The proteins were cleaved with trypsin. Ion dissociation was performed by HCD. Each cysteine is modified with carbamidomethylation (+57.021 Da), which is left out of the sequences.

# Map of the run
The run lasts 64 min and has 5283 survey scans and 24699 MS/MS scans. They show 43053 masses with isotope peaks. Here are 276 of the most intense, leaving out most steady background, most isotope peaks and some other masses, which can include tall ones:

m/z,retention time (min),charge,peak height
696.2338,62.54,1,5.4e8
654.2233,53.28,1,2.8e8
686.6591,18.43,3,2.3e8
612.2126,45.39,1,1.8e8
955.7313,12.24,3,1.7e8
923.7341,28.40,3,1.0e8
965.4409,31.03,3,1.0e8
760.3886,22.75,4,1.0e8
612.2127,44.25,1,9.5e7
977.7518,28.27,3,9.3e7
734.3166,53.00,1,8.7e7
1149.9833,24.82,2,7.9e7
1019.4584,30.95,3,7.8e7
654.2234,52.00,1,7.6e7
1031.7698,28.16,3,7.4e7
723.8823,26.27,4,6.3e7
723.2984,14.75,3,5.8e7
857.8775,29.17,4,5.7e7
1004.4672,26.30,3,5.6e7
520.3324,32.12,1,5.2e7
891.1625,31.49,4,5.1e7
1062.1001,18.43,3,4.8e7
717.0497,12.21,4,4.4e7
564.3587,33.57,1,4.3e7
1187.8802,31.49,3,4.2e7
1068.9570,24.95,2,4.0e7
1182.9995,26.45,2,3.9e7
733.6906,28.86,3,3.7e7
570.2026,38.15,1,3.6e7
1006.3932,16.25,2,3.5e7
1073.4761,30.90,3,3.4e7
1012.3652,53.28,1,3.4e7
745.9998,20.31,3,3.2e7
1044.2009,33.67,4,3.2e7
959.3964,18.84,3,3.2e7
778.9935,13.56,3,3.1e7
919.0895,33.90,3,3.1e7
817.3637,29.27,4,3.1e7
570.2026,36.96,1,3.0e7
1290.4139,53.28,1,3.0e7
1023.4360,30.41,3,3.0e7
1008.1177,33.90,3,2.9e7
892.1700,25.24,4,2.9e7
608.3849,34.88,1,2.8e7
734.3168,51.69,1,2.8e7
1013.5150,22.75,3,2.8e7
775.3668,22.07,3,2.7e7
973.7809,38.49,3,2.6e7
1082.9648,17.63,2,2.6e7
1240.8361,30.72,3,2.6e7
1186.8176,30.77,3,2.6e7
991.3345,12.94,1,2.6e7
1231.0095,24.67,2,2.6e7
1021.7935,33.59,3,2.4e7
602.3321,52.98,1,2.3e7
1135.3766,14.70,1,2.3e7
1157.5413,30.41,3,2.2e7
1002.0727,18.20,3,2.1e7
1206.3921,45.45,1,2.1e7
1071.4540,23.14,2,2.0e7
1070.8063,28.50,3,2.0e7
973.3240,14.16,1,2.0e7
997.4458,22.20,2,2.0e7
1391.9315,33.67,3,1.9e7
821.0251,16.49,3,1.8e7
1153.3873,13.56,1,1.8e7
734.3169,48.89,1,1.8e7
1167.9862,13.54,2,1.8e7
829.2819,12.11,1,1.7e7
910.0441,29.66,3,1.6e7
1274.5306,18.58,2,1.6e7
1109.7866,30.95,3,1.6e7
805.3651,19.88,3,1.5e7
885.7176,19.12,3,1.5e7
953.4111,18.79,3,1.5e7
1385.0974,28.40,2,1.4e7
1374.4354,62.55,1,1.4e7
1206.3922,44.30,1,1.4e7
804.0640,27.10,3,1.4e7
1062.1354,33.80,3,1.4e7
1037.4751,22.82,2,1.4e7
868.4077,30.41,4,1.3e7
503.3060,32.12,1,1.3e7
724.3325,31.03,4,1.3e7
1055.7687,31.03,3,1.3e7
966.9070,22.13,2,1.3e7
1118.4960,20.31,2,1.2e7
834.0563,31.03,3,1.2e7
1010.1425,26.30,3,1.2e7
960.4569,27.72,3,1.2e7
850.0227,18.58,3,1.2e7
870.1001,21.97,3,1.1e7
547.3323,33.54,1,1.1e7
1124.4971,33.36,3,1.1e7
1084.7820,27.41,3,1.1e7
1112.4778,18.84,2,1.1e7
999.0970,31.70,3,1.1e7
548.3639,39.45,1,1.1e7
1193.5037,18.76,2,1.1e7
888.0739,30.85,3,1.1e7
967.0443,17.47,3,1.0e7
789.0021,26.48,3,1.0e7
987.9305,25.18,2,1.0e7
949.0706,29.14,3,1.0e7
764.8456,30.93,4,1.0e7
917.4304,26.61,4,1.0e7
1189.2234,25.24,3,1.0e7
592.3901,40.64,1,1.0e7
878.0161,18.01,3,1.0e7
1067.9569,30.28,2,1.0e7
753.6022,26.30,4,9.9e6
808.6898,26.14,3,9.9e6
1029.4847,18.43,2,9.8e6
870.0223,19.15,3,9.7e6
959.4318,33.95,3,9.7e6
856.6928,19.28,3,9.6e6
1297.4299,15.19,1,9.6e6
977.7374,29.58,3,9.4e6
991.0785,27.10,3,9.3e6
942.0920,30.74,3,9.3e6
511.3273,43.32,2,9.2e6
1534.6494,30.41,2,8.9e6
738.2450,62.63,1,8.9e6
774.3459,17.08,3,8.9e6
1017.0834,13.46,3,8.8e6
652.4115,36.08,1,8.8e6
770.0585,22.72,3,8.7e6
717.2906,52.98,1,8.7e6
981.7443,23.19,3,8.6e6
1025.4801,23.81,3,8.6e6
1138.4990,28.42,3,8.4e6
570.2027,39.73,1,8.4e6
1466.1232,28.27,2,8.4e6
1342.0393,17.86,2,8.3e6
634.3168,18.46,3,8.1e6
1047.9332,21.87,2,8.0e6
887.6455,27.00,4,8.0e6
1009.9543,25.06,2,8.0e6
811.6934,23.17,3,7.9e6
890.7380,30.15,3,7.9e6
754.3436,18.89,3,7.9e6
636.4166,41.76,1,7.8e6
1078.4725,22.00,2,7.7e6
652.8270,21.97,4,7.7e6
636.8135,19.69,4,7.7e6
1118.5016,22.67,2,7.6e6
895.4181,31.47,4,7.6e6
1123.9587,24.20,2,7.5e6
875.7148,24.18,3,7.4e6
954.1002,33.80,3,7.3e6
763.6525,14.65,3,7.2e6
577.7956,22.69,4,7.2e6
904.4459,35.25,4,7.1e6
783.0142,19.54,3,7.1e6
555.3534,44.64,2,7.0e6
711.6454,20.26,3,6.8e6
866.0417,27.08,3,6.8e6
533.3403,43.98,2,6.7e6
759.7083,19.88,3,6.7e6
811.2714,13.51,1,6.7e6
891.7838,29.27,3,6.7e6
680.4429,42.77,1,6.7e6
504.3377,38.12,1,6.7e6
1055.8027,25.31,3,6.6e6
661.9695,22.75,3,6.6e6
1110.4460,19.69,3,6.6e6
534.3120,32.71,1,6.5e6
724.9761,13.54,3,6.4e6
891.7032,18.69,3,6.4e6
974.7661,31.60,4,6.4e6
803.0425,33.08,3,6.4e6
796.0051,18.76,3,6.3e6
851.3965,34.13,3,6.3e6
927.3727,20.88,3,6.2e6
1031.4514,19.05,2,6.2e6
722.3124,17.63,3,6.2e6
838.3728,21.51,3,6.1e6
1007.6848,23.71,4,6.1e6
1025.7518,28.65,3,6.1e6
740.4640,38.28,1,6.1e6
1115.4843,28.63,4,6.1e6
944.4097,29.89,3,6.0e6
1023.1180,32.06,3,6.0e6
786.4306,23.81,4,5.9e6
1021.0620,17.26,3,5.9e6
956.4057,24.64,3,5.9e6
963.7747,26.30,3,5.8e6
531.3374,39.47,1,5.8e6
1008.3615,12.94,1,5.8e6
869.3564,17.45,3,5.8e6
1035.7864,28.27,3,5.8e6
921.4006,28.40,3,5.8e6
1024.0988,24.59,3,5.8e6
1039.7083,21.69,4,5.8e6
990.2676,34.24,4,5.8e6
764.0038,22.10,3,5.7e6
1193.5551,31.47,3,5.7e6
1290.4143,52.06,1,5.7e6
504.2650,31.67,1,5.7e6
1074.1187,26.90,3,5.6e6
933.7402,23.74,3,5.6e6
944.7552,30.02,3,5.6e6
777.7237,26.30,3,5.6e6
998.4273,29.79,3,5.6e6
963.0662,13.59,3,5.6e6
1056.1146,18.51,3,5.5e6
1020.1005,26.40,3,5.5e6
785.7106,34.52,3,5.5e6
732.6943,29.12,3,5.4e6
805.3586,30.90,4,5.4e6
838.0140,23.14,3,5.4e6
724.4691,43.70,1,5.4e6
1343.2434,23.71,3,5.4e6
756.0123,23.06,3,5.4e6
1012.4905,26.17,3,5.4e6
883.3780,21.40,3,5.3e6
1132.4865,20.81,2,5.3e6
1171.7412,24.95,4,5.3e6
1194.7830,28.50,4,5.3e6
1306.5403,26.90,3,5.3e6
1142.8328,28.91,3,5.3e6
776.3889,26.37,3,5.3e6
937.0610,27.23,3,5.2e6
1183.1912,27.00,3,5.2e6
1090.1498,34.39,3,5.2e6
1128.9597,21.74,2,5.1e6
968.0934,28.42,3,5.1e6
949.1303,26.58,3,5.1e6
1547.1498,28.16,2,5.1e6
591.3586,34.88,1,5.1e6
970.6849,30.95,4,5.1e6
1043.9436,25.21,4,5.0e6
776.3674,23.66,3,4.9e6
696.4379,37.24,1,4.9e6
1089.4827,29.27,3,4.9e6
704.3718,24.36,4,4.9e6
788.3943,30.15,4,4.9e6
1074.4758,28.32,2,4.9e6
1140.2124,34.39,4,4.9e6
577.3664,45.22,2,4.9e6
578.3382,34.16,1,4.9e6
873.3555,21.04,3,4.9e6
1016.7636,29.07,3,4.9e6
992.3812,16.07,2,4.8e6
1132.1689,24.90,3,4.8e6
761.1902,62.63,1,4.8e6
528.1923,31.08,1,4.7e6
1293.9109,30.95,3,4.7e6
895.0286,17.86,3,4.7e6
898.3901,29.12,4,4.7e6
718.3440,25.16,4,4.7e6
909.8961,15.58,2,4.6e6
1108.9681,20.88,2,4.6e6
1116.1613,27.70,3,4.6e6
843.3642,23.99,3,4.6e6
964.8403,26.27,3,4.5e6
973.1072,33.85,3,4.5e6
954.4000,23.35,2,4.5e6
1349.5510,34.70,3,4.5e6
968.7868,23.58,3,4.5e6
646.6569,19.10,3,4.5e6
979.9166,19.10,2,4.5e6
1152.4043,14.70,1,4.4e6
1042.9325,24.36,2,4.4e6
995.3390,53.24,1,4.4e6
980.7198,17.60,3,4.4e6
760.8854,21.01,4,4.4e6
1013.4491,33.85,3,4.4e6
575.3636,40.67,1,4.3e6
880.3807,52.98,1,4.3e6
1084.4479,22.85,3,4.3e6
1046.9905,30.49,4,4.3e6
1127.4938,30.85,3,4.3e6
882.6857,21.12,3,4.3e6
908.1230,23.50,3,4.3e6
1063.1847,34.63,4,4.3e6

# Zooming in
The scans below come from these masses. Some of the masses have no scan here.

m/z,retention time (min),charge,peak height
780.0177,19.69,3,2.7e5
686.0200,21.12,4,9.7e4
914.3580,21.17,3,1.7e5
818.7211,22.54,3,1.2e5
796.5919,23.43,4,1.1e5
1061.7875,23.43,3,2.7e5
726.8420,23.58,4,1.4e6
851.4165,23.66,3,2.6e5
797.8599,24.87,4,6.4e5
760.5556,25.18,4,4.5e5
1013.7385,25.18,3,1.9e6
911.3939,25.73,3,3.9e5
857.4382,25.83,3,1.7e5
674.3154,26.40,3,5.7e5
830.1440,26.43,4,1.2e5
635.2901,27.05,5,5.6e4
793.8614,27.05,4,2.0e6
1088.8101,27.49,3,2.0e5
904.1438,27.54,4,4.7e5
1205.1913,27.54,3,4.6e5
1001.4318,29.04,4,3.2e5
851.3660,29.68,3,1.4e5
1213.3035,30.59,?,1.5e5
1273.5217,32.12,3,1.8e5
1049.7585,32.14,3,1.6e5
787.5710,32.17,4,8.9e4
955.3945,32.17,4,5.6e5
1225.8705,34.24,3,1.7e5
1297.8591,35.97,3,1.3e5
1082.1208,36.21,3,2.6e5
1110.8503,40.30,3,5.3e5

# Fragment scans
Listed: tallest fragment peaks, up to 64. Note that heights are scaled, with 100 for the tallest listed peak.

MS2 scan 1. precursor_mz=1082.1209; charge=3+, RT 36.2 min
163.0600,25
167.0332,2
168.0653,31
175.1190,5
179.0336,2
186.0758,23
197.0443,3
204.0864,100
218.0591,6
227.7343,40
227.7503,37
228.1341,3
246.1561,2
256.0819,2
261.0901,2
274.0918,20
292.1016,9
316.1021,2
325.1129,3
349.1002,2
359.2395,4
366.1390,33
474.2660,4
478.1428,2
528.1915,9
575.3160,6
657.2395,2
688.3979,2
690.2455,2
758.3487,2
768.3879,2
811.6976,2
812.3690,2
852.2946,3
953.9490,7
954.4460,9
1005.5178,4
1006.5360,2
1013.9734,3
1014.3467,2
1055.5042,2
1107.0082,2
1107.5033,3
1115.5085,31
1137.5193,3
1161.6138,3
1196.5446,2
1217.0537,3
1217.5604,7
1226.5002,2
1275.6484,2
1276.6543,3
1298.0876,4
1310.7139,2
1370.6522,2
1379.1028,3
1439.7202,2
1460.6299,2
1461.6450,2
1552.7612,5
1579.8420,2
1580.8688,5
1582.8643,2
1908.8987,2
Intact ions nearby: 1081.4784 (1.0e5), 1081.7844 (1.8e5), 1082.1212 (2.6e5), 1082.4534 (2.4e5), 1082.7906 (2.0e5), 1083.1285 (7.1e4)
Match: GCMESINYNGVNITDLAR, glycosylated (about 1216 Da of glycan, composition uncertain), taking the precursor as the M+1 isotope peak - probable
Peaks accounted for: 175.1190 (y1+), 246.1561 (y2+), 359.2395 (y3+), 474.2660 (y4+), 575.3160 (y5+), 688.3979 (y6+), 218.0591 (b2+), 349.1002 (b3+), 478.1428 (b4+), 168.0653 (HexNAc-2H2O), 186.0758 (HexNAc-H2O), 204.0864 (HexNAc), 366.1390 (HexHexNAc), 528.1915 (Hex2HexNAc), 811.6976 (Y2+++), 1013.9734 (Y0++), 1115.5085 (Y1++), 1217.0537 (Y2++), 1379.1028 (Y4++), 228.1341 (IN internal), 261.0901 (ME internal), 1217.5604 (Y2++ 13C)

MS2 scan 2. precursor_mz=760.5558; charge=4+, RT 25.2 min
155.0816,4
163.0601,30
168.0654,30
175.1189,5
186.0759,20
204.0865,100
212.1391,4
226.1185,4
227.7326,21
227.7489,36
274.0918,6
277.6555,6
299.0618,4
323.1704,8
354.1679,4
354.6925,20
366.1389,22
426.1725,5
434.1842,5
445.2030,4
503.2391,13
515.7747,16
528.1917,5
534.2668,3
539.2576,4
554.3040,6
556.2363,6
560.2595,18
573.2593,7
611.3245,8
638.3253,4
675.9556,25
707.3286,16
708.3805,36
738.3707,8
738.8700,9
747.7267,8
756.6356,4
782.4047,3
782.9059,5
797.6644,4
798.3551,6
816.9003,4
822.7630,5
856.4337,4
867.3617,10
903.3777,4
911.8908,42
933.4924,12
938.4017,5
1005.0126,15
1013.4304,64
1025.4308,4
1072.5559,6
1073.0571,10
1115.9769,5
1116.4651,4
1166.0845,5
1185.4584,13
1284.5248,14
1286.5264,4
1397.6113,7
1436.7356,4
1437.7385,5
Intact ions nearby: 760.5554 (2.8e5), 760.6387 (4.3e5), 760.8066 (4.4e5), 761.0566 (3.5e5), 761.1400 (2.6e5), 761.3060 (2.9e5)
Match: N(+1216.42)SSHLVCSACFGPCAR - probable
Peaks accounted for: 175.1189 (y1+), 503.2391 (y4+), 560.2595 (y5+), 707.3286 (y6+), 354.1679 (y6++), 867.3617 (y7+), 434.1842 (y7++), 938.4017 (y8+), 1025.4308 (y9+), 1185.4584 (y10+), 1284.5248 (y11+), 1397.6113 (y12+), 426.1725 (b4+), 539.2576 (b5+), 638.3253 (b6+), 798.3551 (b7+), 1116.4651 (b10+), 168.0654 (HexNAc-2H2O), 186.0759 (HexNAc-H2O), 204.0865 (HexNAc), 366.1389 (HexHexNAc), 528.1917 (Hex2HexNAc), 675.9556 (Y1+++), 797.6644 (Y3+++), 911.8908 (Y0++), 1013.4304 (Y1++), 155.0816 (GP internal)

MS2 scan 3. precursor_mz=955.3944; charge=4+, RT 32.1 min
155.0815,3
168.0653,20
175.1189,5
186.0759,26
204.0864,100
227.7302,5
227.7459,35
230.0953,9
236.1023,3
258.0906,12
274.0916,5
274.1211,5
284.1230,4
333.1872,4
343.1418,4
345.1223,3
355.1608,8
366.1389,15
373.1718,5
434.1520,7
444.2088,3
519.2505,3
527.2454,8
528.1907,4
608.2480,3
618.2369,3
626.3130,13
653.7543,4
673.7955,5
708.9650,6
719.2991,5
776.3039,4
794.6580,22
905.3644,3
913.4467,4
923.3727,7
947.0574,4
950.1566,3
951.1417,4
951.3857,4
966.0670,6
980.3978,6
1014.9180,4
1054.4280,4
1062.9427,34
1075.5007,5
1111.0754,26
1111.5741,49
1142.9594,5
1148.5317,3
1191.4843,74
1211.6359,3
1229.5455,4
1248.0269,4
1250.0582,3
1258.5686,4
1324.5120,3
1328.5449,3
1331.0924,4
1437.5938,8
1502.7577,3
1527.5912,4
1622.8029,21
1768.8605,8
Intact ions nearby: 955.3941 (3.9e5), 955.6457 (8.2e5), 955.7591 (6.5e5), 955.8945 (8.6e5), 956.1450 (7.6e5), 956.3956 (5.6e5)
Match: LCCPSGTFGPSCLPCPGGTERPCGGYGQCEGEGTR - probable
Peaks accounted for: 175.1189 (y1+), 333.1872 (y3+), 519.2505 (y5+), 1527.5912 (y14+), 1062.9427 (y20++), 708.9650 (y20+++), 1142.9594 (y21++), 1191.4843 (y22++), 794.6580 (y22+++), 1248.0269 (y23++), 947.0574 (y26+++), 966.0670 (y27+++), 274.1211 (b2+), 434.1520 (b3+), 618.2369 (b5+), 776.3039 (b7+), 923.3727 (b8+), 980.3978 (b9+), 1324.5120 (b12+), 1437.5938 (b13+), 1054.4280 (y20-NH3++), 905.3644 (b8-H2O+), 951.1417 (precursor-NH3++++), 345.1223 (CPS internal), 951.3857 (precursor-NH3++++ 13C)

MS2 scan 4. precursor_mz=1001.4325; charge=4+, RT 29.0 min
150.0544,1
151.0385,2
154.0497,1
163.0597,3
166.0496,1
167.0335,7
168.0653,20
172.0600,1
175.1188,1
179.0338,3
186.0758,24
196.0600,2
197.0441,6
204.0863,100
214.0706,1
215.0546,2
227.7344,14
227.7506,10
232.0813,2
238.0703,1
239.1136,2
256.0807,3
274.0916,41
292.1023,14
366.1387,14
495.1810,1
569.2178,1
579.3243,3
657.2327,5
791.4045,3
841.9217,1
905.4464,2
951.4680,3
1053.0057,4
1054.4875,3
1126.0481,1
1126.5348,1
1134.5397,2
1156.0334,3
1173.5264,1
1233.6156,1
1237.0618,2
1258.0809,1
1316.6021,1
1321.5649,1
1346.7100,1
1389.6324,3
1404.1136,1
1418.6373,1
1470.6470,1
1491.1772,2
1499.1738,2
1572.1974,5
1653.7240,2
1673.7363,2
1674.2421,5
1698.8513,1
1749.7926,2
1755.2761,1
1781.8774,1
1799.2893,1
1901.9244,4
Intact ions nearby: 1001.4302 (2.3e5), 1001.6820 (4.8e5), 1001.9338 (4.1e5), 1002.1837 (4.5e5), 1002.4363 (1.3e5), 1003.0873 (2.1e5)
Match: THNLTNLNPDLQYR, glycosylated (about 2304 Da of glycan, composition uncertain) - probable
Peaks accounted for: 175.1188 (y1+), 579.3243 (y4+), 791.4045 (y6+), 905.4464 (y7+), 1346.7100 (y11+), 239.1136 (b2+), 1233.6156 (b11+), 168.0653 (HexNAc-2H2O), 186.0758 (HexNAc-H2O), 204.0863 (HexNAc), 274.0916 (NeuAc-H2O), 292.1023 (NeuAc), 366.1387 (HexHexNAc), 657.2327 (HexHexNAcNeuAc), 951.4680 (Y1++), 1053.0057 (Y2++), 1126.0481 (Y2+Fuc++), 1698.8513 (Y0+), 1901.9244 (Y1+)

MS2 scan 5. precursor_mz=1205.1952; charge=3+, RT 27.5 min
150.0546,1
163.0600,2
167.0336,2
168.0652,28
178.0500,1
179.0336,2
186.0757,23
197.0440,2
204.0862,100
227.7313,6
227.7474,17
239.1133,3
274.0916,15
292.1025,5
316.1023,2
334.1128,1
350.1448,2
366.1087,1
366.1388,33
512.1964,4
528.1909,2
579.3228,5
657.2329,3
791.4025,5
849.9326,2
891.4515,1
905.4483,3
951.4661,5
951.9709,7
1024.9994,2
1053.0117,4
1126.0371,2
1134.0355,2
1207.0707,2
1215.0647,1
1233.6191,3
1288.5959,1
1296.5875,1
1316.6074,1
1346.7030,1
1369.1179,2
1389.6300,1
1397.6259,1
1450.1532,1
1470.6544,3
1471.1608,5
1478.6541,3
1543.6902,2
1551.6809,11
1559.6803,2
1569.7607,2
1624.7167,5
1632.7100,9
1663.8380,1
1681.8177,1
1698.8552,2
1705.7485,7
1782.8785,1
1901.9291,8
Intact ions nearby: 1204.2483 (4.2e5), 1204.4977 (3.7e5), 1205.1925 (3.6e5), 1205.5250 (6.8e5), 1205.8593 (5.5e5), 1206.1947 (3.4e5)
Match: THNLTNLNPDLQYR carrying about 1915 Da of N-glycan of unsettled composition - probable
Peaks accounted for: 579.3228 (y4+), 791.4025 (y6+), 905.4483 (y7+), 1346.7030 (y11+), 239.1133 (b2+), 1233.6191 (b11+), 168.0652 (HexNAc-2H2O), 186.0757 (HexNAc-H2O), 204.0862 (HexNAc), 366.1388 (HexHexNAc), 512.1964 (HexHexNAcFuc), 528.1909 (Hex2HexNAc), 849.9326 (Y0++), 951.4661 (Y1++), 1053.0117 (Y2++), 1126.0371 (Y2+Fuc++), 1134.0355 (Y3++), 1215.0647 (Y4++), 1698.8552 (Y0+), 1901.9291 (Y1+), 951.9709 (Y1++ 13C)

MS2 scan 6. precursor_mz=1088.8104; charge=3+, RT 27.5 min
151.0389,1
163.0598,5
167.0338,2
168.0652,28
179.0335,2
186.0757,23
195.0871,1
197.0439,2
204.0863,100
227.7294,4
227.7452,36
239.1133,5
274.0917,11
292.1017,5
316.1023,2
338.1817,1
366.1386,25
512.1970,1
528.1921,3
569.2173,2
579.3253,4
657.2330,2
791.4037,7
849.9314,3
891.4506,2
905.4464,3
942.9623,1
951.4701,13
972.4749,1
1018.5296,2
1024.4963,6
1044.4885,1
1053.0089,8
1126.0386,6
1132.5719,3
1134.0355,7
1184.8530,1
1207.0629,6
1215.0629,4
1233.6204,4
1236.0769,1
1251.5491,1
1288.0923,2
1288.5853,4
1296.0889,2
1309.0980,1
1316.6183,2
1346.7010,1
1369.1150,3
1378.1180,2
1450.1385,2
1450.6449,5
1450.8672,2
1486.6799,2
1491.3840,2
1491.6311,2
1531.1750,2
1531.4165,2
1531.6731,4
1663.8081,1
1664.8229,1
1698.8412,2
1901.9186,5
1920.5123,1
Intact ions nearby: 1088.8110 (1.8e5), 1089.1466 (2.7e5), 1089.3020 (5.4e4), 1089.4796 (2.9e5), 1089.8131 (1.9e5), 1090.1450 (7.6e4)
Match: THNLTNLNPDLQYR, glycosylated (about 1566 Da of glycan, composition uncertain) - probable
Peaks accounted for: 338.1817 (y2+), 579.3253 (y4+), 791.4037 (y6+), 905.4464 (y7+), 1018.5296 (y8+), 1132.5719 (y9+), 1346.7010 (y11+), 239.1133 (b2+), 1233.6204 (b11+), 168.0652 (HexNAc-2H2O), 186.0757 (HexNAc-H2O), 204.0863 (HexNAc), 366.1386 (HexHexNAc), 512.1970 (HexHexNAcFuc), 528.1921 (Hex2HexNAc), 849.9314 (Y0++), 951.4701 (Y1++), 1024.4963 (Y1+Fuc++), 1053.0089 (Y2++), 1126.0386 (Y2+Fuc++), 1134.0355 (Y3++), 1215.0629 (Y4++), 1296.0889 (Y5++), 1698.8412 (Y0+), 1901.9186 (Y1+)

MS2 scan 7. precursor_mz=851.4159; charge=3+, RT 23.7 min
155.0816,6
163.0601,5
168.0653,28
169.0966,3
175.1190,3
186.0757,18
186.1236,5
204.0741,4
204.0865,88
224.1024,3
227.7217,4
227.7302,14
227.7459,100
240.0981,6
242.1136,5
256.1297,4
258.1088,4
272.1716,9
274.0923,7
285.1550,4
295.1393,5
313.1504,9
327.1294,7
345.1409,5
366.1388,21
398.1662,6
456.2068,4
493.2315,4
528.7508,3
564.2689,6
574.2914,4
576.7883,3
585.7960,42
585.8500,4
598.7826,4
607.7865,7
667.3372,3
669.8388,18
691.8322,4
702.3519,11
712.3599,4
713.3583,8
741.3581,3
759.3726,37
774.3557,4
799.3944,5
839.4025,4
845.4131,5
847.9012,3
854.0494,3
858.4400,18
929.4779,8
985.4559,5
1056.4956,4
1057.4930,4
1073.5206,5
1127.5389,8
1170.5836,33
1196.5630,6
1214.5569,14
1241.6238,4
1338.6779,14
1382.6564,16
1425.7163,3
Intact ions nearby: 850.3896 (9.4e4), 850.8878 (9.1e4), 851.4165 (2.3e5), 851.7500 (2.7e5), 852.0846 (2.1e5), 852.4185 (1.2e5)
Match: (+42.01)-ASGSAGKPTGEAASPAPGSAVGGASSQPR - secure
Peaks accounted for: 175.1190 (y1+), 272.1716 (y2+), 574.2914 (y5+), 702.3519 (y7+), 759.3726 (y8+), 858.4400 (y9+), 929.4779 (y10+), 1073.5206 (y12+), 1170.5836 (y13+), 585.7960 (y13++), 1241.6238 (y14+), 1338.6779 (y15+), 669.8388 (y15++), 1425.7163 (y16+), 713.3583 (y16++), 258.1088 (b3+), 345.1409 (b4+), 799.3944 (b9+), 985.4559 (b11+), 493.2315 (b11++), 1056.4956 (b12+), 528.7508 (b12++), 1127.5389 (b13+), 564.2689 (b13++), 1214.5569 (b14+), 607.7865 (b14++), 1382.6564 (b16+), 691.8322 (b16++), 847.9012 (b20++), 741.3581 (y8-H2O+), 576.7883 (y13-H2O++), 240.0981 (b3-H2O+), 327.1294 (b4-H2O+), 398.1662 (b5-H2O+), 1196.5630 (b14-H2O+), 598.7826 (b14-H2O++), 845.4131 (precursor-H2O+++), 155.0816 (PG internal), 169.0966 (PA internal), 186.1236 (GK internal), 224.1024 (PGS-H2O internal), 242.1136 (PGS internal), 256.1297 (PTG internal), 285.1550 (AVGG internal), 295.1393 (SQP-H2O internal), 313.1504 (SQP internal), 456.2068 (PTGEA internal), 1057.4930 (b12+ 13C)

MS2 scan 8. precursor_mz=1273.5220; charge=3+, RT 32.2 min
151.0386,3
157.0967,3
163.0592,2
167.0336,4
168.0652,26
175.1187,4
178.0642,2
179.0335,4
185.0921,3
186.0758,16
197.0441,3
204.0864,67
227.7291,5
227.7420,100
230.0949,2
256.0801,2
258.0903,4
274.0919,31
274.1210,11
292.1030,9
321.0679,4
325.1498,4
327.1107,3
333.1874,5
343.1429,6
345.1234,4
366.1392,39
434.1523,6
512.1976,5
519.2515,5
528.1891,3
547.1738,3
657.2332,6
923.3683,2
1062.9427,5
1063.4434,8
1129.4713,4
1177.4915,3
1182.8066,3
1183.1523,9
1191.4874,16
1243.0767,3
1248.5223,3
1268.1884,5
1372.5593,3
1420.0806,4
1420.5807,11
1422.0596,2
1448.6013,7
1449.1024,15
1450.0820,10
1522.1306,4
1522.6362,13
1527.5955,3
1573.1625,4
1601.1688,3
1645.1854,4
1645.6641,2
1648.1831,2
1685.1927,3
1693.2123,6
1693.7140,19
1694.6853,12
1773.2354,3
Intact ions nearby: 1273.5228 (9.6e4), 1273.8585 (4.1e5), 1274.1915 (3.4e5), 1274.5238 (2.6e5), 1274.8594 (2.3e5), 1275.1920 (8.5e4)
The same neutral mass as scan 3, in a different charge state and at about the same time. The peaks in common include that scan's b3+, b8+, y1+, y3+, y5+, y14+, y20++ and y22++.
Match: LCCPSGTFGPSCLPCPGGTERPCGGYGQCEGEGTR - probable
Peaks accounted for: 175.1187 (y1+), 333.1874 (y3+), 519.2515 (y5+), 1527.5955 (y14+), 1062.9427 (y20++), 1191.4874 (y22++), 1420.0806 (y26++), 1448.6013 (y27++), 1522.1306 (y28++), 1601.1688 (y30++), 1693.2123 (y32++), 1773.2354 (y33++), 274.1210 (b2+), 434.1523 (b3+), 923.3683 (b8+), 1694.6853 (b15+), 1063.4434 (y20++ 13C), 1420.5807 (y26++ 13C), 1449.1024 (y27++ 13C), 1522.6362 (y28++ 13C), 1693.7140 (y32++ 13C)

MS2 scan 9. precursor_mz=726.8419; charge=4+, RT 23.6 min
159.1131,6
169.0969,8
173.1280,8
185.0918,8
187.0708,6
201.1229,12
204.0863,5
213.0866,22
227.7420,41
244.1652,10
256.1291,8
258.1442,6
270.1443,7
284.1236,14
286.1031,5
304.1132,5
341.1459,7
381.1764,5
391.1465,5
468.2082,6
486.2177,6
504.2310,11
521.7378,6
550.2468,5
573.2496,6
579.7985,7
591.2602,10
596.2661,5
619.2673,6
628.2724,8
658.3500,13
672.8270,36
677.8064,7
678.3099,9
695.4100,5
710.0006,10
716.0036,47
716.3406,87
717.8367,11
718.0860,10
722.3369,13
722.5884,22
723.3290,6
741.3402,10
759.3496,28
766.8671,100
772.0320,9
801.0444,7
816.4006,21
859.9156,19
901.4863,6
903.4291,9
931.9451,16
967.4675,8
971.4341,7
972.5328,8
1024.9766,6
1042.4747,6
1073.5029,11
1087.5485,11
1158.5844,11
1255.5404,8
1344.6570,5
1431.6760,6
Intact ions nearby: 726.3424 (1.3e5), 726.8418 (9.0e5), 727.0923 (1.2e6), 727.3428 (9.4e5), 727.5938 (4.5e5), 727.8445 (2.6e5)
Match: no reliable match

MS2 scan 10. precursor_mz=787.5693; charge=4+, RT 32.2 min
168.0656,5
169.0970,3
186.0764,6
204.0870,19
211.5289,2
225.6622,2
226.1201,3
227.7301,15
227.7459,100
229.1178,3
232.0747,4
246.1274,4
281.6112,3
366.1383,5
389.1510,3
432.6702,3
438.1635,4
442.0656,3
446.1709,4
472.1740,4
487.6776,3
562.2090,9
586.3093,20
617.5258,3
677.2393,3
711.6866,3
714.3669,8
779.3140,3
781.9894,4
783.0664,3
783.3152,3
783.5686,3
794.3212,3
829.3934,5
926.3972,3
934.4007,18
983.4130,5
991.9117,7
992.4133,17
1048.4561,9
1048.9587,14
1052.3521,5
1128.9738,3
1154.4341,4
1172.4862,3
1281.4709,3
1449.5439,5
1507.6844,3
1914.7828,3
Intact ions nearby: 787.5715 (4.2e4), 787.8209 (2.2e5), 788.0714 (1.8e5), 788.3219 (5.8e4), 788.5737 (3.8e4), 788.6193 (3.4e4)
Match: CACGLDQSCIDPALHCNCDADQPQWR - probable
Peaks accounted for: 586.3093 (y4+), 714.3669 (y5+), 829.3934 (y6+), 934.4007 (y15++), 991.9117 (y16++), 1048.4561 (y17++), 232.0747 (b2+), 562.2090 (b5+), 677.2393 (b6+), 1052.3521 (b9+), 1281.4709 (b22++), 783.0664 (precursor-H2O++++), 783.3152 (precursor-NH3++++), 389.1510 (CID internal), 446.1709 (CGLD internal), 783.5686 (precursor-NH3++++ 13C), 992.4133 (y16++ 13C), 1048.9587 (y17++ 13C)

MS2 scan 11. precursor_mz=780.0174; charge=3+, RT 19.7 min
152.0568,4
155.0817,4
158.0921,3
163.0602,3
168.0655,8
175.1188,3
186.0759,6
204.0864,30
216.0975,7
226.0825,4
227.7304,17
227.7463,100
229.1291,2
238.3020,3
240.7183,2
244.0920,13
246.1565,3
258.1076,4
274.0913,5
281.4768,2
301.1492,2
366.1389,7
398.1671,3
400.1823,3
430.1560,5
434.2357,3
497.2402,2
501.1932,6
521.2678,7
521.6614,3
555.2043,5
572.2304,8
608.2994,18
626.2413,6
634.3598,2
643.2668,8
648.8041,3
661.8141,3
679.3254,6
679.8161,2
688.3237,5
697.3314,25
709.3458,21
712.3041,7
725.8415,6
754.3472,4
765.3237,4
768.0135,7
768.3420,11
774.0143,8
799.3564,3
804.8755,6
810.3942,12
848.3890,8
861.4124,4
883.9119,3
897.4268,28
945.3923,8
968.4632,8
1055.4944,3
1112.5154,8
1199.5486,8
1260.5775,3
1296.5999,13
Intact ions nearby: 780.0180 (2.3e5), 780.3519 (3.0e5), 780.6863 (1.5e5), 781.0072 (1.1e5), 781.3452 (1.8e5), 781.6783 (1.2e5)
Match: NEGEAAASTGGPPSGSASTTSSSTAR - secure
Peaks accounted for: 175.1188 (y1+), 246.1565 (y2+), 434.2357 (y4+), 521.2678 (y5+), 608.2994 (y6+), 709.3458 (y7+), 810.3942 (y8+), 897.4268 (y9+), 968.4632 (y10+), 1055.4944 (y11+), 1112.5154 (y12+), 1199.5486 (y13+), 1296.5999 (y14+), 648.8041 (y14++), 697.3314 (y15++), 725.8415 (y16++), 754.3472 (y17++), 804.8755 (y18++), 848.3890 (y19++), 883.9119 (y20++), 244.0920 (b2+), 430.1560 (b4+), 501.1932 (b5+), 572.2304 (b6+), 643.2668 (b7+), 945.3923 (b11+), 158.0921 (y1-NH3+), 229.1291 (y2-NH3+), 688.3237 (y15-H2O++), 226.0825 (b2-H2O+), 555.2043 (b6-NH3+), 626.2413 (b7-NH3+), 216.0975 (a2+), 774.0143 (precursor-H2O+++), 155.0817 (GP internal), 258.1076 (GEA internal), 301.1492 (AAAS internal), 400.1823 (PSGSA internal)

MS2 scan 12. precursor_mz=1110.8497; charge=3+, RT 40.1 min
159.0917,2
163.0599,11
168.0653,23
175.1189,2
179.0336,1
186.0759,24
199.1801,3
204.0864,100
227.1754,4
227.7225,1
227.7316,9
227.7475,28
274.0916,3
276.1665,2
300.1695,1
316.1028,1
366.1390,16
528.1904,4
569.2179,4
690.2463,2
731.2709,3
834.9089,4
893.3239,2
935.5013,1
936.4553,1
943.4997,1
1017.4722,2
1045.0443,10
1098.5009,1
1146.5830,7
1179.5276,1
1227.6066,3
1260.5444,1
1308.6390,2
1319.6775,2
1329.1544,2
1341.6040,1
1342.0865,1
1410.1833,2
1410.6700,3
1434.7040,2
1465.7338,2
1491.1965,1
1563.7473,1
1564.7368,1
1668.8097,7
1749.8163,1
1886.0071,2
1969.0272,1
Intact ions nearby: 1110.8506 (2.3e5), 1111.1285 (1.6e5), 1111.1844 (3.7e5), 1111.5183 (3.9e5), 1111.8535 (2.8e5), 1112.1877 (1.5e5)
Match: ILIWEDGSLEINNITR with an N-glycan of about 1445 Da, composition not settled - probable
Peaks accounted for: 175.1189 (y1+), 276.1665 (y2+), 227.1754 (b2+), 300.1695 (y5-H2O++), 199.1801 (a2+), 168.0653 (HexNAc-2H2O), 186.0759 (HexNAc-H2O), 204.0864 (HexNAc), 366.1390 (HexHexNAc), 528.1904 (Hex2HexNAc), 943.4997 (Y0++), 1045.0443 (Y1++), 1146.5830 (Y2++), 1227.6066 (Y3++), 1308.6390 (Y4++), 1886.0071 (Y0+), 159.0917 (imm. W)

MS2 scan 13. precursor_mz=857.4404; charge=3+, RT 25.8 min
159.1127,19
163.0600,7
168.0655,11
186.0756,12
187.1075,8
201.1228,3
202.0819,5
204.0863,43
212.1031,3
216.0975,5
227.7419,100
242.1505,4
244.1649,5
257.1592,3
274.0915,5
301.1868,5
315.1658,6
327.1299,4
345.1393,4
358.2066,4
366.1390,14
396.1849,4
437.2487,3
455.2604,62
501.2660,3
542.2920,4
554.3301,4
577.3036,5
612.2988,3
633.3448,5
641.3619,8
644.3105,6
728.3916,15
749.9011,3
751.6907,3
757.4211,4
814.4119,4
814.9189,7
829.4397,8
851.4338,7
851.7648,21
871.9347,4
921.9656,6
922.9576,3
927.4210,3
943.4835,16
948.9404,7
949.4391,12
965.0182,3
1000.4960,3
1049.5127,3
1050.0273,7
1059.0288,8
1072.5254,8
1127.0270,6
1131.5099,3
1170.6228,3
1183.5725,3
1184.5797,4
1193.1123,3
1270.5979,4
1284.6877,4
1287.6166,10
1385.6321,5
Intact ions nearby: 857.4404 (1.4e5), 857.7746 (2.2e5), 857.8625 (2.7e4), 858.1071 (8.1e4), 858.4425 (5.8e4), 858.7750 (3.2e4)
Match: SVSNLQKPTQSISQENTSSVPGGPK - secure
Peaks accounted for: 244.1649 (y2+), 301.1868 (y3+), 358.2066 (y4+), 455.2604 (y5+), 554.3301 (y6+), 641.3619 (y7+), 728.3916 (y8+), 829.4397 (y9+), 943.4835 (y10+), 1072.5254 (y11+), 1287.6166 (y13+), 644.3105 (y13++), 187.1075 (b2+), 501.2660 (b5+), 757.4211 (b7+), 542.2920 (b10++), 749.9011 (b14++), 814.4119 (b15++), 921.9656 (b17++), 1270.5979 (y13-NH3+), 612.2988 (b6-NH3+), 633.3448 (b12-H2O++), 159.1127 (a2+), 851.4338 (precursor-H2O+++), 851.7648 (precursor-NH3+++), 201.1228 (SI internal), 202.0819 (SN internal), 212.1031 (PGG internal), 216.0975 (QS internal), 242.1505 (LQ internal), 257.1592 (QK internal), 315.1658 (SNL internal), 327.1299 (SQE-H2O internal), 345.1393 (SQE internal), 814.9189 (b15++ 13C)

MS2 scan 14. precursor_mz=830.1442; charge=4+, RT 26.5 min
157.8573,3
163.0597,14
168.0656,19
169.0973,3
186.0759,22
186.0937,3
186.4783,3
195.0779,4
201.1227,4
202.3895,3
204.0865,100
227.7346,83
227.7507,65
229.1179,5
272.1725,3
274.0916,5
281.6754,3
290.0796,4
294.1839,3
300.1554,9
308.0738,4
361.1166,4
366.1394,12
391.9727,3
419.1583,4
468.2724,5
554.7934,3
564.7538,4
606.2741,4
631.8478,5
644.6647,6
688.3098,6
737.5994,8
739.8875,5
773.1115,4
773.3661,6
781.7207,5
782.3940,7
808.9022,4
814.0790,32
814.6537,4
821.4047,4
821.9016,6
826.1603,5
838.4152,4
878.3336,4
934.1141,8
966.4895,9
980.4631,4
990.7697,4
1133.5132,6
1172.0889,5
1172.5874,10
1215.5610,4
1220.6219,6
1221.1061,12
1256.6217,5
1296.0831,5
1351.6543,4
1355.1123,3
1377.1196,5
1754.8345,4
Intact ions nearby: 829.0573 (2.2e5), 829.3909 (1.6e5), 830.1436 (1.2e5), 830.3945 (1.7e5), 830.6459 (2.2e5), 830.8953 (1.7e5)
Match: VEAAM(+15.99)CEAPPVTDSTQHSQPTEPLAPERPR - probable
Peaks accounted for: 272.1725 (y2+), 468.2724 (y8++), 631.8478 (y11++), 1172.0889 (y21++), 781.7207 (y21+++), 1220.6219 (y22++), 814.0790 (y22+++), 934.1141 (y25+++), 773.1115 (y28++++), 229.1179 (b2+), 300.1554 (b3+), 878.3336 (b8+), 201.1227 (a2+), 773.3661 (y28++++ 13C), 1172.5874 (y21++ 13C)

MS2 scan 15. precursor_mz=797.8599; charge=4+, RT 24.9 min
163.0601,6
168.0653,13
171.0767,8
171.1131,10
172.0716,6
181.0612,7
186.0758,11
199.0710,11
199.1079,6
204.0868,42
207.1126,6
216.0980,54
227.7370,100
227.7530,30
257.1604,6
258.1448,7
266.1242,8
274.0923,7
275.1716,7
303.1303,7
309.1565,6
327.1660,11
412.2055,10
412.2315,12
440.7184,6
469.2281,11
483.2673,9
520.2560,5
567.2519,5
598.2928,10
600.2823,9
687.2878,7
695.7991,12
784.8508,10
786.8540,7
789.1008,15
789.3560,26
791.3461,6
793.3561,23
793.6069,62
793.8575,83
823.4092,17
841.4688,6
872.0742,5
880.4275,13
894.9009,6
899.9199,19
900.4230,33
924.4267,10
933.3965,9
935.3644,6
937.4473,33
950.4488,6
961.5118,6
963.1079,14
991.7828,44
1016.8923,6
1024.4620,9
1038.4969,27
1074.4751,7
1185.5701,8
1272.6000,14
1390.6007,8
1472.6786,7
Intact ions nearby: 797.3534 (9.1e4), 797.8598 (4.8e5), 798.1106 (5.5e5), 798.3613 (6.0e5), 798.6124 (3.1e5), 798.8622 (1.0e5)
Match: TNSDSALHQSTM(+15.99)TPTQAESFTGGPQDAHQK - secure
Peaks accounted for: 275.1716 (y2+), 412.2315 (y3+), 483.2673 (y4+), 598.2928 (y5+), 823.4092 (y7+), 412.2055 (y7++), 880.4275 (y8+), 440.7184 (y8++), 937.4473 (y9+), 469.2281 (y9++), 1038.4969 (y10+), 1185.5701 (y11+), 1272.6000 (y12+), 1472.6786 (y14+), 899.9199 (y17++), 600.2823 (y17+++), 950.4488 (y18++), 1074.4751 (y20++), 924.4267 (y26+++), 991.7828 (y28+++), 216.0980 (b2+), 303.1303 (b3+), 1390.6007 (b13+), 695.7991 (b13++), 257.1604 (y2-H2O+), 258.1448 (y2-NH3+), 199.0710 (b2-NH3+), 687.2878 (b13-NH3++), 793.3561 (precursor-H2O++++), 793.6069 (precursor-NH3++++), 171.1131 (TP-CO internal), 199.1079 (TP internal), 266.1242 (HQ internal), 309.1565 (PTQ-H2O internal), 327.1660 (PTQ internal), 793.8575 (precursor-NH3++++ 13C), 900.4230 (y17++ 13C)

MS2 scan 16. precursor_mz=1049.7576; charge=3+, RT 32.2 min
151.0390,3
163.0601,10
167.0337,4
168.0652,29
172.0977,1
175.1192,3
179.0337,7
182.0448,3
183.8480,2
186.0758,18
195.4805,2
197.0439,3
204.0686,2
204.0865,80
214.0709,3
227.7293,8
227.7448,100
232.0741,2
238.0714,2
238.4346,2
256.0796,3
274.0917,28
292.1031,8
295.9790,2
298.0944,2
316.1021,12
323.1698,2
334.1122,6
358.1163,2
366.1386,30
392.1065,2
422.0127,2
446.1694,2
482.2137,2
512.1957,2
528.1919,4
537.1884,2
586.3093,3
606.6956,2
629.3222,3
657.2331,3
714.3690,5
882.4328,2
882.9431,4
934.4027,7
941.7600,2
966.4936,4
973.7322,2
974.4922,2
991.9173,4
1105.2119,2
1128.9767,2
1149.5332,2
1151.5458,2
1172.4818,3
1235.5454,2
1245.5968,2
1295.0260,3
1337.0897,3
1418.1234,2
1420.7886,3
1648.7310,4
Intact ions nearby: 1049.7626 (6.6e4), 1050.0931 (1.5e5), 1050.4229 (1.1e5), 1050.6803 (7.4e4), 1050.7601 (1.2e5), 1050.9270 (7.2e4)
Same neutral mass as scan 10, in a different charge state and at about the same time. Shared peaks include scan 10's b2+, y4+, y5+, y15++ and y16++.
Match: CACGLDQSCIDPALHCNCDADQPQWR - probable
Peaks accounted for: 175.1192 (y1+), 586.3093 (y4+), 714.3690 (y5+), 934.4027 (y15++), 991.9173 (y16++), 232.0741 (b2+), 392.1065 (b3+)

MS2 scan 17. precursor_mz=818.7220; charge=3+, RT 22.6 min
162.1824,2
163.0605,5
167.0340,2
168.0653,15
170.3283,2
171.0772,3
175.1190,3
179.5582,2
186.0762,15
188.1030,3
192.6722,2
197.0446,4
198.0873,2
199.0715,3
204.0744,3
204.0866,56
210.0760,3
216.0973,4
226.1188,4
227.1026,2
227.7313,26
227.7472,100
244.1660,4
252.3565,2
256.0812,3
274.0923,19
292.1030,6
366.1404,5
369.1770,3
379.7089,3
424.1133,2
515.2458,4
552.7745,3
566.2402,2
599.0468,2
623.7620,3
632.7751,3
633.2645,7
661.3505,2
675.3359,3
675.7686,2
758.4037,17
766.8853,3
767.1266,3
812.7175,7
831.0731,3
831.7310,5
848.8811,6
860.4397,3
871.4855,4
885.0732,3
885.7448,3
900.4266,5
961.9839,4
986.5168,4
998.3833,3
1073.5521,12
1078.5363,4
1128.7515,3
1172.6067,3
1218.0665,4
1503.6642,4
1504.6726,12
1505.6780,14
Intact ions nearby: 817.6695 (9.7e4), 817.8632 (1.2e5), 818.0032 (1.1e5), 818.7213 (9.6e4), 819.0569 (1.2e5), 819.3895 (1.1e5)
Match: QSPANGHSSTNNSVSDLPSTTQPK - probable
Peaks accounted for: 244.1660 (y2+), 661.3505 (y6+), 758.4037 (y7+), 379.7089 (y7++), 871.4855 (y8+), 986.5168 (y9+), 1073.5521 (y10+), 1172.6067 (y11+), 216.0973 (b2+), 848.8811 (b17++), 198.0873 (b2-H2O+), 199.0715 (b2-NH3+), 632.7751 (b13-H2O++), 633.2645 (b13-NH3++), 188.1030 (a2+), 812.7175 (precursor-H2O+++)

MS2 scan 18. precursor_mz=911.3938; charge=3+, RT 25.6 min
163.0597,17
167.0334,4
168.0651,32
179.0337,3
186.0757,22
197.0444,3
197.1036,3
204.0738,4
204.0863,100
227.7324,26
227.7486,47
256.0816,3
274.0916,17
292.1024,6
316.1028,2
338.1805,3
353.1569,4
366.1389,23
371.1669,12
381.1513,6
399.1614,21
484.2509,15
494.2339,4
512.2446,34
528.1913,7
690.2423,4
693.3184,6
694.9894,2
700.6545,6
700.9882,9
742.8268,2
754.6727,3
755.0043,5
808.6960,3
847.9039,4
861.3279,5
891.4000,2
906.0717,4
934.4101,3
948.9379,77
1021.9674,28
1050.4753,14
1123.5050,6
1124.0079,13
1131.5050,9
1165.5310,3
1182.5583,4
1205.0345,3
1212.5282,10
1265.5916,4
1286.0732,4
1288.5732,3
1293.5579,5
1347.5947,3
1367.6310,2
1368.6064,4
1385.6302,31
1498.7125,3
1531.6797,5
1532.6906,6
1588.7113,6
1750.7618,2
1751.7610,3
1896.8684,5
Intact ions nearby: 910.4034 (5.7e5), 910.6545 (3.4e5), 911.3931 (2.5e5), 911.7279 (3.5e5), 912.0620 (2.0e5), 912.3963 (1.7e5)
Match: not identified

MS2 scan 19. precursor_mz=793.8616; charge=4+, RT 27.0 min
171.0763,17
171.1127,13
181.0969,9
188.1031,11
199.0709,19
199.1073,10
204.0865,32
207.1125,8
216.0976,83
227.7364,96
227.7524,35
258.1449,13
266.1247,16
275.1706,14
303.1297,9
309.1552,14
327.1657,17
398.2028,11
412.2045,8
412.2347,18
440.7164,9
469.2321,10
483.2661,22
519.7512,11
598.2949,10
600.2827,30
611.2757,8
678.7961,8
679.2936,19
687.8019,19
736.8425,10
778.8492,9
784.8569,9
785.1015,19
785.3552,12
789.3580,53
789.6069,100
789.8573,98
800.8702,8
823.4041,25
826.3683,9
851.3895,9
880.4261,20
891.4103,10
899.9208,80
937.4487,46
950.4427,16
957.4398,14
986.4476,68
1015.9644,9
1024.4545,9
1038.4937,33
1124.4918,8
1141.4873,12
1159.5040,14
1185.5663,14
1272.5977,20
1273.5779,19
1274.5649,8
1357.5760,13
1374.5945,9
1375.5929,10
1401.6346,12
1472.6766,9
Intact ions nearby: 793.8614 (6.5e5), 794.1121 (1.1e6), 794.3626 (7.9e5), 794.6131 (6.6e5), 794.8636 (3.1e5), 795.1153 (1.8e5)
Relative to scan 15, the neutral mass is about 15.99 Da lighter. Shared peaks include that scan's y9++, y10+, y11+, y12+, y14+, y17++, y17+++ and y18++. Moved by the same mass, divided by the ion's charge: scan 15's b13+ to 1374.5945, b13++ to 687.8019, y28+++ to 986.4476.
Match: TNSDSALHQSTMTPTQAESFTGGPQDAHQK - secure
Peaks accounted for: 275.1706 (y2+), 412.2347 (y3+), 483.2661 (y4+), 598.2949 (y5+), 823.4041 (y7+), 412.2045 (y7++), 880.4261 (y8+), 440.7164 (y8++), 937.4487 (y9+), 469.2321 (y9++), 1038.4937 (y10+), 519.7512 (y10++), 1185.5663 (y11+), 1272.5977 (y12+), 1401.6346 (y13+), 1472.6766 (y14+), 736.8425 (y14++), 800.8702 (y15++), 851.3895 (y16++), 899.9208 (y17++), 600.2827 (y17+++), 950.4427 (y18++), 1015.9644 (y19++), 957.4398 (y27+++), 986.4476 (y28+++), 1024.4545 (y29+++), 216.0976 (b2+), 303.1297 (b3+), 826.3683 (b8+), 1374.5945 (b13+), 687.8019 (b13++), 258.1449 (y2-NH3+), 891.4103 (y17-NH3++), 199.0709 (b2-NH3+), 1124.4918 (b11-H2O+), 1357.5760 (b13-NH3+), 678.7961 (b13-H2O++), 679.2936 (b13-NH3++), 188.1031 (a2+), 789.3580 (precursor-H2O++++), 789.6069 (precursor-NH3++++), 171.1127 (TP-CO internal), 181.0969 (TP-H2O internal), 199.1073 (TP internal), 266.1247 (HQ internal), 309.1552 (PTQ-H2O internal), 327.1657 (PTQ internal), 398.2028 (PTQA internal), 789.8573 (precursor-NH3++++ 13C), 1375.5929 (b13+ 13C)

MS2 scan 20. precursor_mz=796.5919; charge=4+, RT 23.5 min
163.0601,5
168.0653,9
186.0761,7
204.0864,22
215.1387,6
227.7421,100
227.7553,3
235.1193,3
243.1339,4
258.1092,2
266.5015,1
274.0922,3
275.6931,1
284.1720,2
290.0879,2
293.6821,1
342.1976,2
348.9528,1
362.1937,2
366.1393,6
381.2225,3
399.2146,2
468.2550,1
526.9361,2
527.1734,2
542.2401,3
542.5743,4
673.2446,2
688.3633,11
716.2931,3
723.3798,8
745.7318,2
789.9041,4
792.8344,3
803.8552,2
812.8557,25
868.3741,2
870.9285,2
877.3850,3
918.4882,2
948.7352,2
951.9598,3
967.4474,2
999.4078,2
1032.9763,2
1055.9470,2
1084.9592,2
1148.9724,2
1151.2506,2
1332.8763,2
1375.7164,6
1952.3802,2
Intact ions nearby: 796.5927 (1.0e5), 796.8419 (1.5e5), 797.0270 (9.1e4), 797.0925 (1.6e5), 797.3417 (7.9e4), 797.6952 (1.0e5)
Match: ELVGDTGSQEGDNEQPSGSEAEEDPSASPHK - probable
Peaks accounted for: 284.1720 (y2+), 381.2225 (y3+), 468.2550 (y4+), 723.3798 (y7+), 362.1937 (y7++), 967.4474 (y9+), 812.8557 (y16++), 542.2401 (y16+++), 1055.9470 (y20++), 1148.9724 (y22++), 243.1339 (b2+), 342.1976 (b3+), 803.8552 (y16-H2O++), 868.3741 (y17-NH3++), 215.1387 (a2+), 542.5743 (y16+++ 13C)

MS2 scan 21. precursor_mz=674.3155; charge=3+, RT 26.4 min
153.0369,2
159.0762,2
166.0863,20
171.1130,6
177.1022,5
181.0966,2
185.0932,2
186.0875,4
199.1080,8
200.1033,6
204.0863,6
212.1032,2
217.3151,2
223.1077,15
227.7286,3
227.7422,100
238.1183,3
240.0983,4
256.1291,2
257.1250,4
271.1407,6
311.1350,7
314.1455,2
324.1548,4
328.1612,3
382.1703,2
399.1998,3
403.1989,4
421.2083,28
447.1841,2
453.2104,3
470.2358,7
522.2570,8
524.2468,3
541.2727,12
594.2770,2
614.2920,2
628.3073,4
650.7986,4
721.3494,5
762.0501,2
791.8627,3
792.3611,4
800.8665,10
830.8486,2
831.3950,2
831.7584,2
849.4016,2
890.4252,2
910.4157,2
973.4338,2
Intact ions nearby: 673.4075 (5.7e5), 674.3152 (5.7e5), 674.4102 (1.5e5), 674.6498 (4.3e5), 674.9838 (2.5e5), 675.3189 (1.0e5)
Match: AAQQAASSSGQGQQAQTPTGF - secure
Peaks accounted for: 166.0863 (y1+), 223.1077 (y2+), 324.1548 (y3+), 421.2083 (y4+), 522.2570 (y5+), 721.3494 (y7+), 849.4016 (y8+), 271.1407 (b3+), 399.1998 (b4+), 470.2358 (b5+), 541.2727 (b6+), 628.3073 (b7+), 403.1989 (y4-H2O+), 831.3950 (y8-H2O+), 382.1703 (b4-NH3+), 453.2104 (b5-NH3+), 524.2468 (b6-NH3+), 238.1183 (PTG-H2O internal), 256.1291 (PTG internal), 314.1455 (QGQ internal), 328.1612 (AQQ internal)

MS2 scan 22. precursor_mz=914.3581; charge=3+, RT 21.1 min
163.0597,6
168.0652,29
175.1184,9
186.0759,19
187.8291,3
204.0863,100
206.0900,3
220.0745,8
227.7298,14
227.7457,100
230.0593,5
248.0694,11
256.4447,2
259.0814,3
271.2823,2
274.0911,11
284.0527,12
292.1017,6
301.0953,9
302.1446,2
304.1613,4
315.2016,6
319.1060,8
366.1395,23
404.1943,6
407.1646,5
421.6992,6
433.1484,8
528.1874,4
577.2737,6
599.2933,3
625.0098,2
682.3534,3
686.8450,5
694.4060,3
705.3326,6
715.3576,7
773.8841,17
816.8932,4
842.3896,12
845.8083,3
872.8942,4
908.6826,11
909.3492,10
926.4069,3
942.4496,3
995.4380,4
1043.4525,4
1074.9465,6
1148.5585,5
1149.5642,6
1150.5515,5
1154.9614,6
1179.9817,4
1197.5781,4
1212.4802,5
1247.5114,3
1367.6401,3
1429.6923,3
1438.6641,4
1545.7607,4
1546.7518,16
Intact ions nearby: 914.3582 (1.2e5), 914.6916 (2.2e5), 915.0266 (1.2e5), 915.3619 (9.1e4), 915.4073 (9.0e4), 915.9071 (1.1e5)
Match: CSANCCEDNQASM(+15.99)QQVHQCIER - secure
Peaks accounted for: 175.1184 (y1+), 304.1613 (y2+), 577.2737 (y4+), 705.3326 (y5+), 842.3896 (y6+), 421.6992 (y6++), 1197.5781 (y9+), 599.2933 (y9++), 872.8942 (y14++), 1074.9465 (y17++), 1154.9614 (y18++), 248.0694 (b2+), 319.1060 (b3+), 433.1484 (b4+), 1367.6401 (y11-CH4SO+), 230.0593 (b2-H2O+), 301.0953 (b3-H2O+), 220.0745 (a2+), 908.6826 (precursor-NH3+++)

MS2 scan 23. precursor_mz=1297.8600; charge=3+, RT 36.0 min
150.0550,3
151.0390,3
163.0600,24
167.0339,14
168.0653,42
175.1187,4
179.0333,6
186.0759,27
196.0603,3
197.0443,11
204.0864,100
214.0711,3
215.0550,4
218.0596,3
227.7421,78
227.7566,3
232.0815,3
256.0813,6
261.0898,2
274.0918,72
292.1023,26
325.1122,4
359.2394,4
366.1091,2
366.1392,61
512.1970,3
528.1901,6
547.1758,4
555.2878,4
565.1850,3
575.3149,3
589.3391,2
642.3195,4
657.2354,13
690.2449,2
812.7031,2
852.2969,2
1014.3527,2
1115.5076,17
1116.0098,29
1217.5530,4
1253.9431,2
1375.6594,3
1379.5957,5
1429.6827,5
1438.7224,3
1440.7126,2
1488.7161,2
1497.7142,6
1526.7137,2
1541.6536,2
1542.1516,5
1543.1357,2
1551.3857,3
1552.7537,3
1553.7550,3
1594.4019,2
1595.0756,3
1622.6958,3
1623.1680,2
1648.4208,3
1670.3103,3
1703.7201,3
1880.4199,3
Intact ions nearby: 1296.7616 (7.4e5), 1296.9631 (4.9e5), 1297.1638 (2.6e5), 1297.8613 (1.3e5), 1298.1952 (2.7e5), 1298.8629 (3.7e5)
Match: not identified

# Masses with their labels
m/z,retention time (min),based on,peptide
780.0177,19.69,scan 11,NEGEAAASTGGPPSGSASTTSSSTAR
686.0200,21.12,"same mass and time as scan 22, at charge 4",CSANCCEDNQASM(+15.99)QQVHQCIER
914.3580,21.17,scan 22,CSANCCEDNQASM(+15.99)QQVHQCIER
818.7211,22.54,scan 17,QSPANGHSSTNNSVSDLPSTTQPK
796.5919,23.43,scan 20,ELVGDTGSQEGDNEQPSGSEAEEDPSASPHK
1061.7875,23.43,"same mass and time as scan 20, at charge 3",ELVGDTGSQEGDNEQPSGSEAEEDPSASPHK
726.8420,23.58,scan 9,unknown
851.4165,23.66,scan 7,(+42.01)-ASGSAGKPTGEAASPAPGSAVGGASSQPR
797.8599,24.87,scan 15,TNSDSALHQSTM(+15.99)TPTQAESFTGGPQDAHQK
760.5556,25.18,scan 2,N(+1216.42)SSHLVCSACFGPCAR
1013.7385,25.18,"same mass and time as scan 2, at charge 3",N(+1216.42)SSHLVCSACFGPCAR
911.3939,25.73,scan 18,unknown
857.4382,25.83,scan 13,SVSNLQKPTQSISQENTSSVPGGPK
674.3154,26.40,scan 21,AAQQAASSSGQGQQAQTPTGF
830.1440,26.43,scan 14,VEAAM(+15.99)CEAPPVTDSTQHSQPTEPLAPERPR
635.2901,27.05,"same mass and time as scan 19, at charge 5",TNSDSALHQSTMTPTQAESFTGGPQDAHQK
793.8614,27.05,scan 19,TNSDSALHQSTMTPTQAESFTGGPQDAHQK
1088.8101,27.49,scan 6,"THNLTNLNPDLQYR, glycosylated (about 1566 Da of glycan, composition uncertain)"
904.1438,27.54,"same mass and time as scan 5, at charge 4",THNLTNLNPDLQYR carrying about 1915 Da of N-glycan of unsettled composition
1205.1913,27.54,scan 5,"THNLTNLNPDLQYR, glycosylated (about 1915 Da of glycan, composition uncertain)"
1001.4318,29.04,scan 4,"THNLTNLNPDLQYR, glycosylated (about 2304 Da of glycan, composition uncertain)"
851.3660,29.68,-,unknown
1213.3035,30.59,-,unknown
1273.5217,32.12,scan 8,LCCPSGTFGPSCLPCPGGTERPCGGYGQCEGEGTR
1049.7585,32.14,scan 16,CACGLDQSCIDPALHCNCDADQPQWR
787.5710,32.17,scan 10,CACGLDQSCIDPALHCNCDADQPQWR
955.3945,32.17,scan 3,LCCPSGTFGPSCLPCPGGTERPCGGYGQCEGEGTR
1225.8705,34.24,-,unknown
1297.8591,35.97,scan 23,unknown
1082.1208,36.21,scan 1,"GCMESINYNGVNITDLAR, glycosylated (about 1216 Da of glycan, composition uncertain), taking the precursor as the M+1 isotope peak"
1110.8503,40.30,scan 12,"ILIWEDGSLEINNITR, glycosylated (about 1445 Da of glycan, composition uncertain)"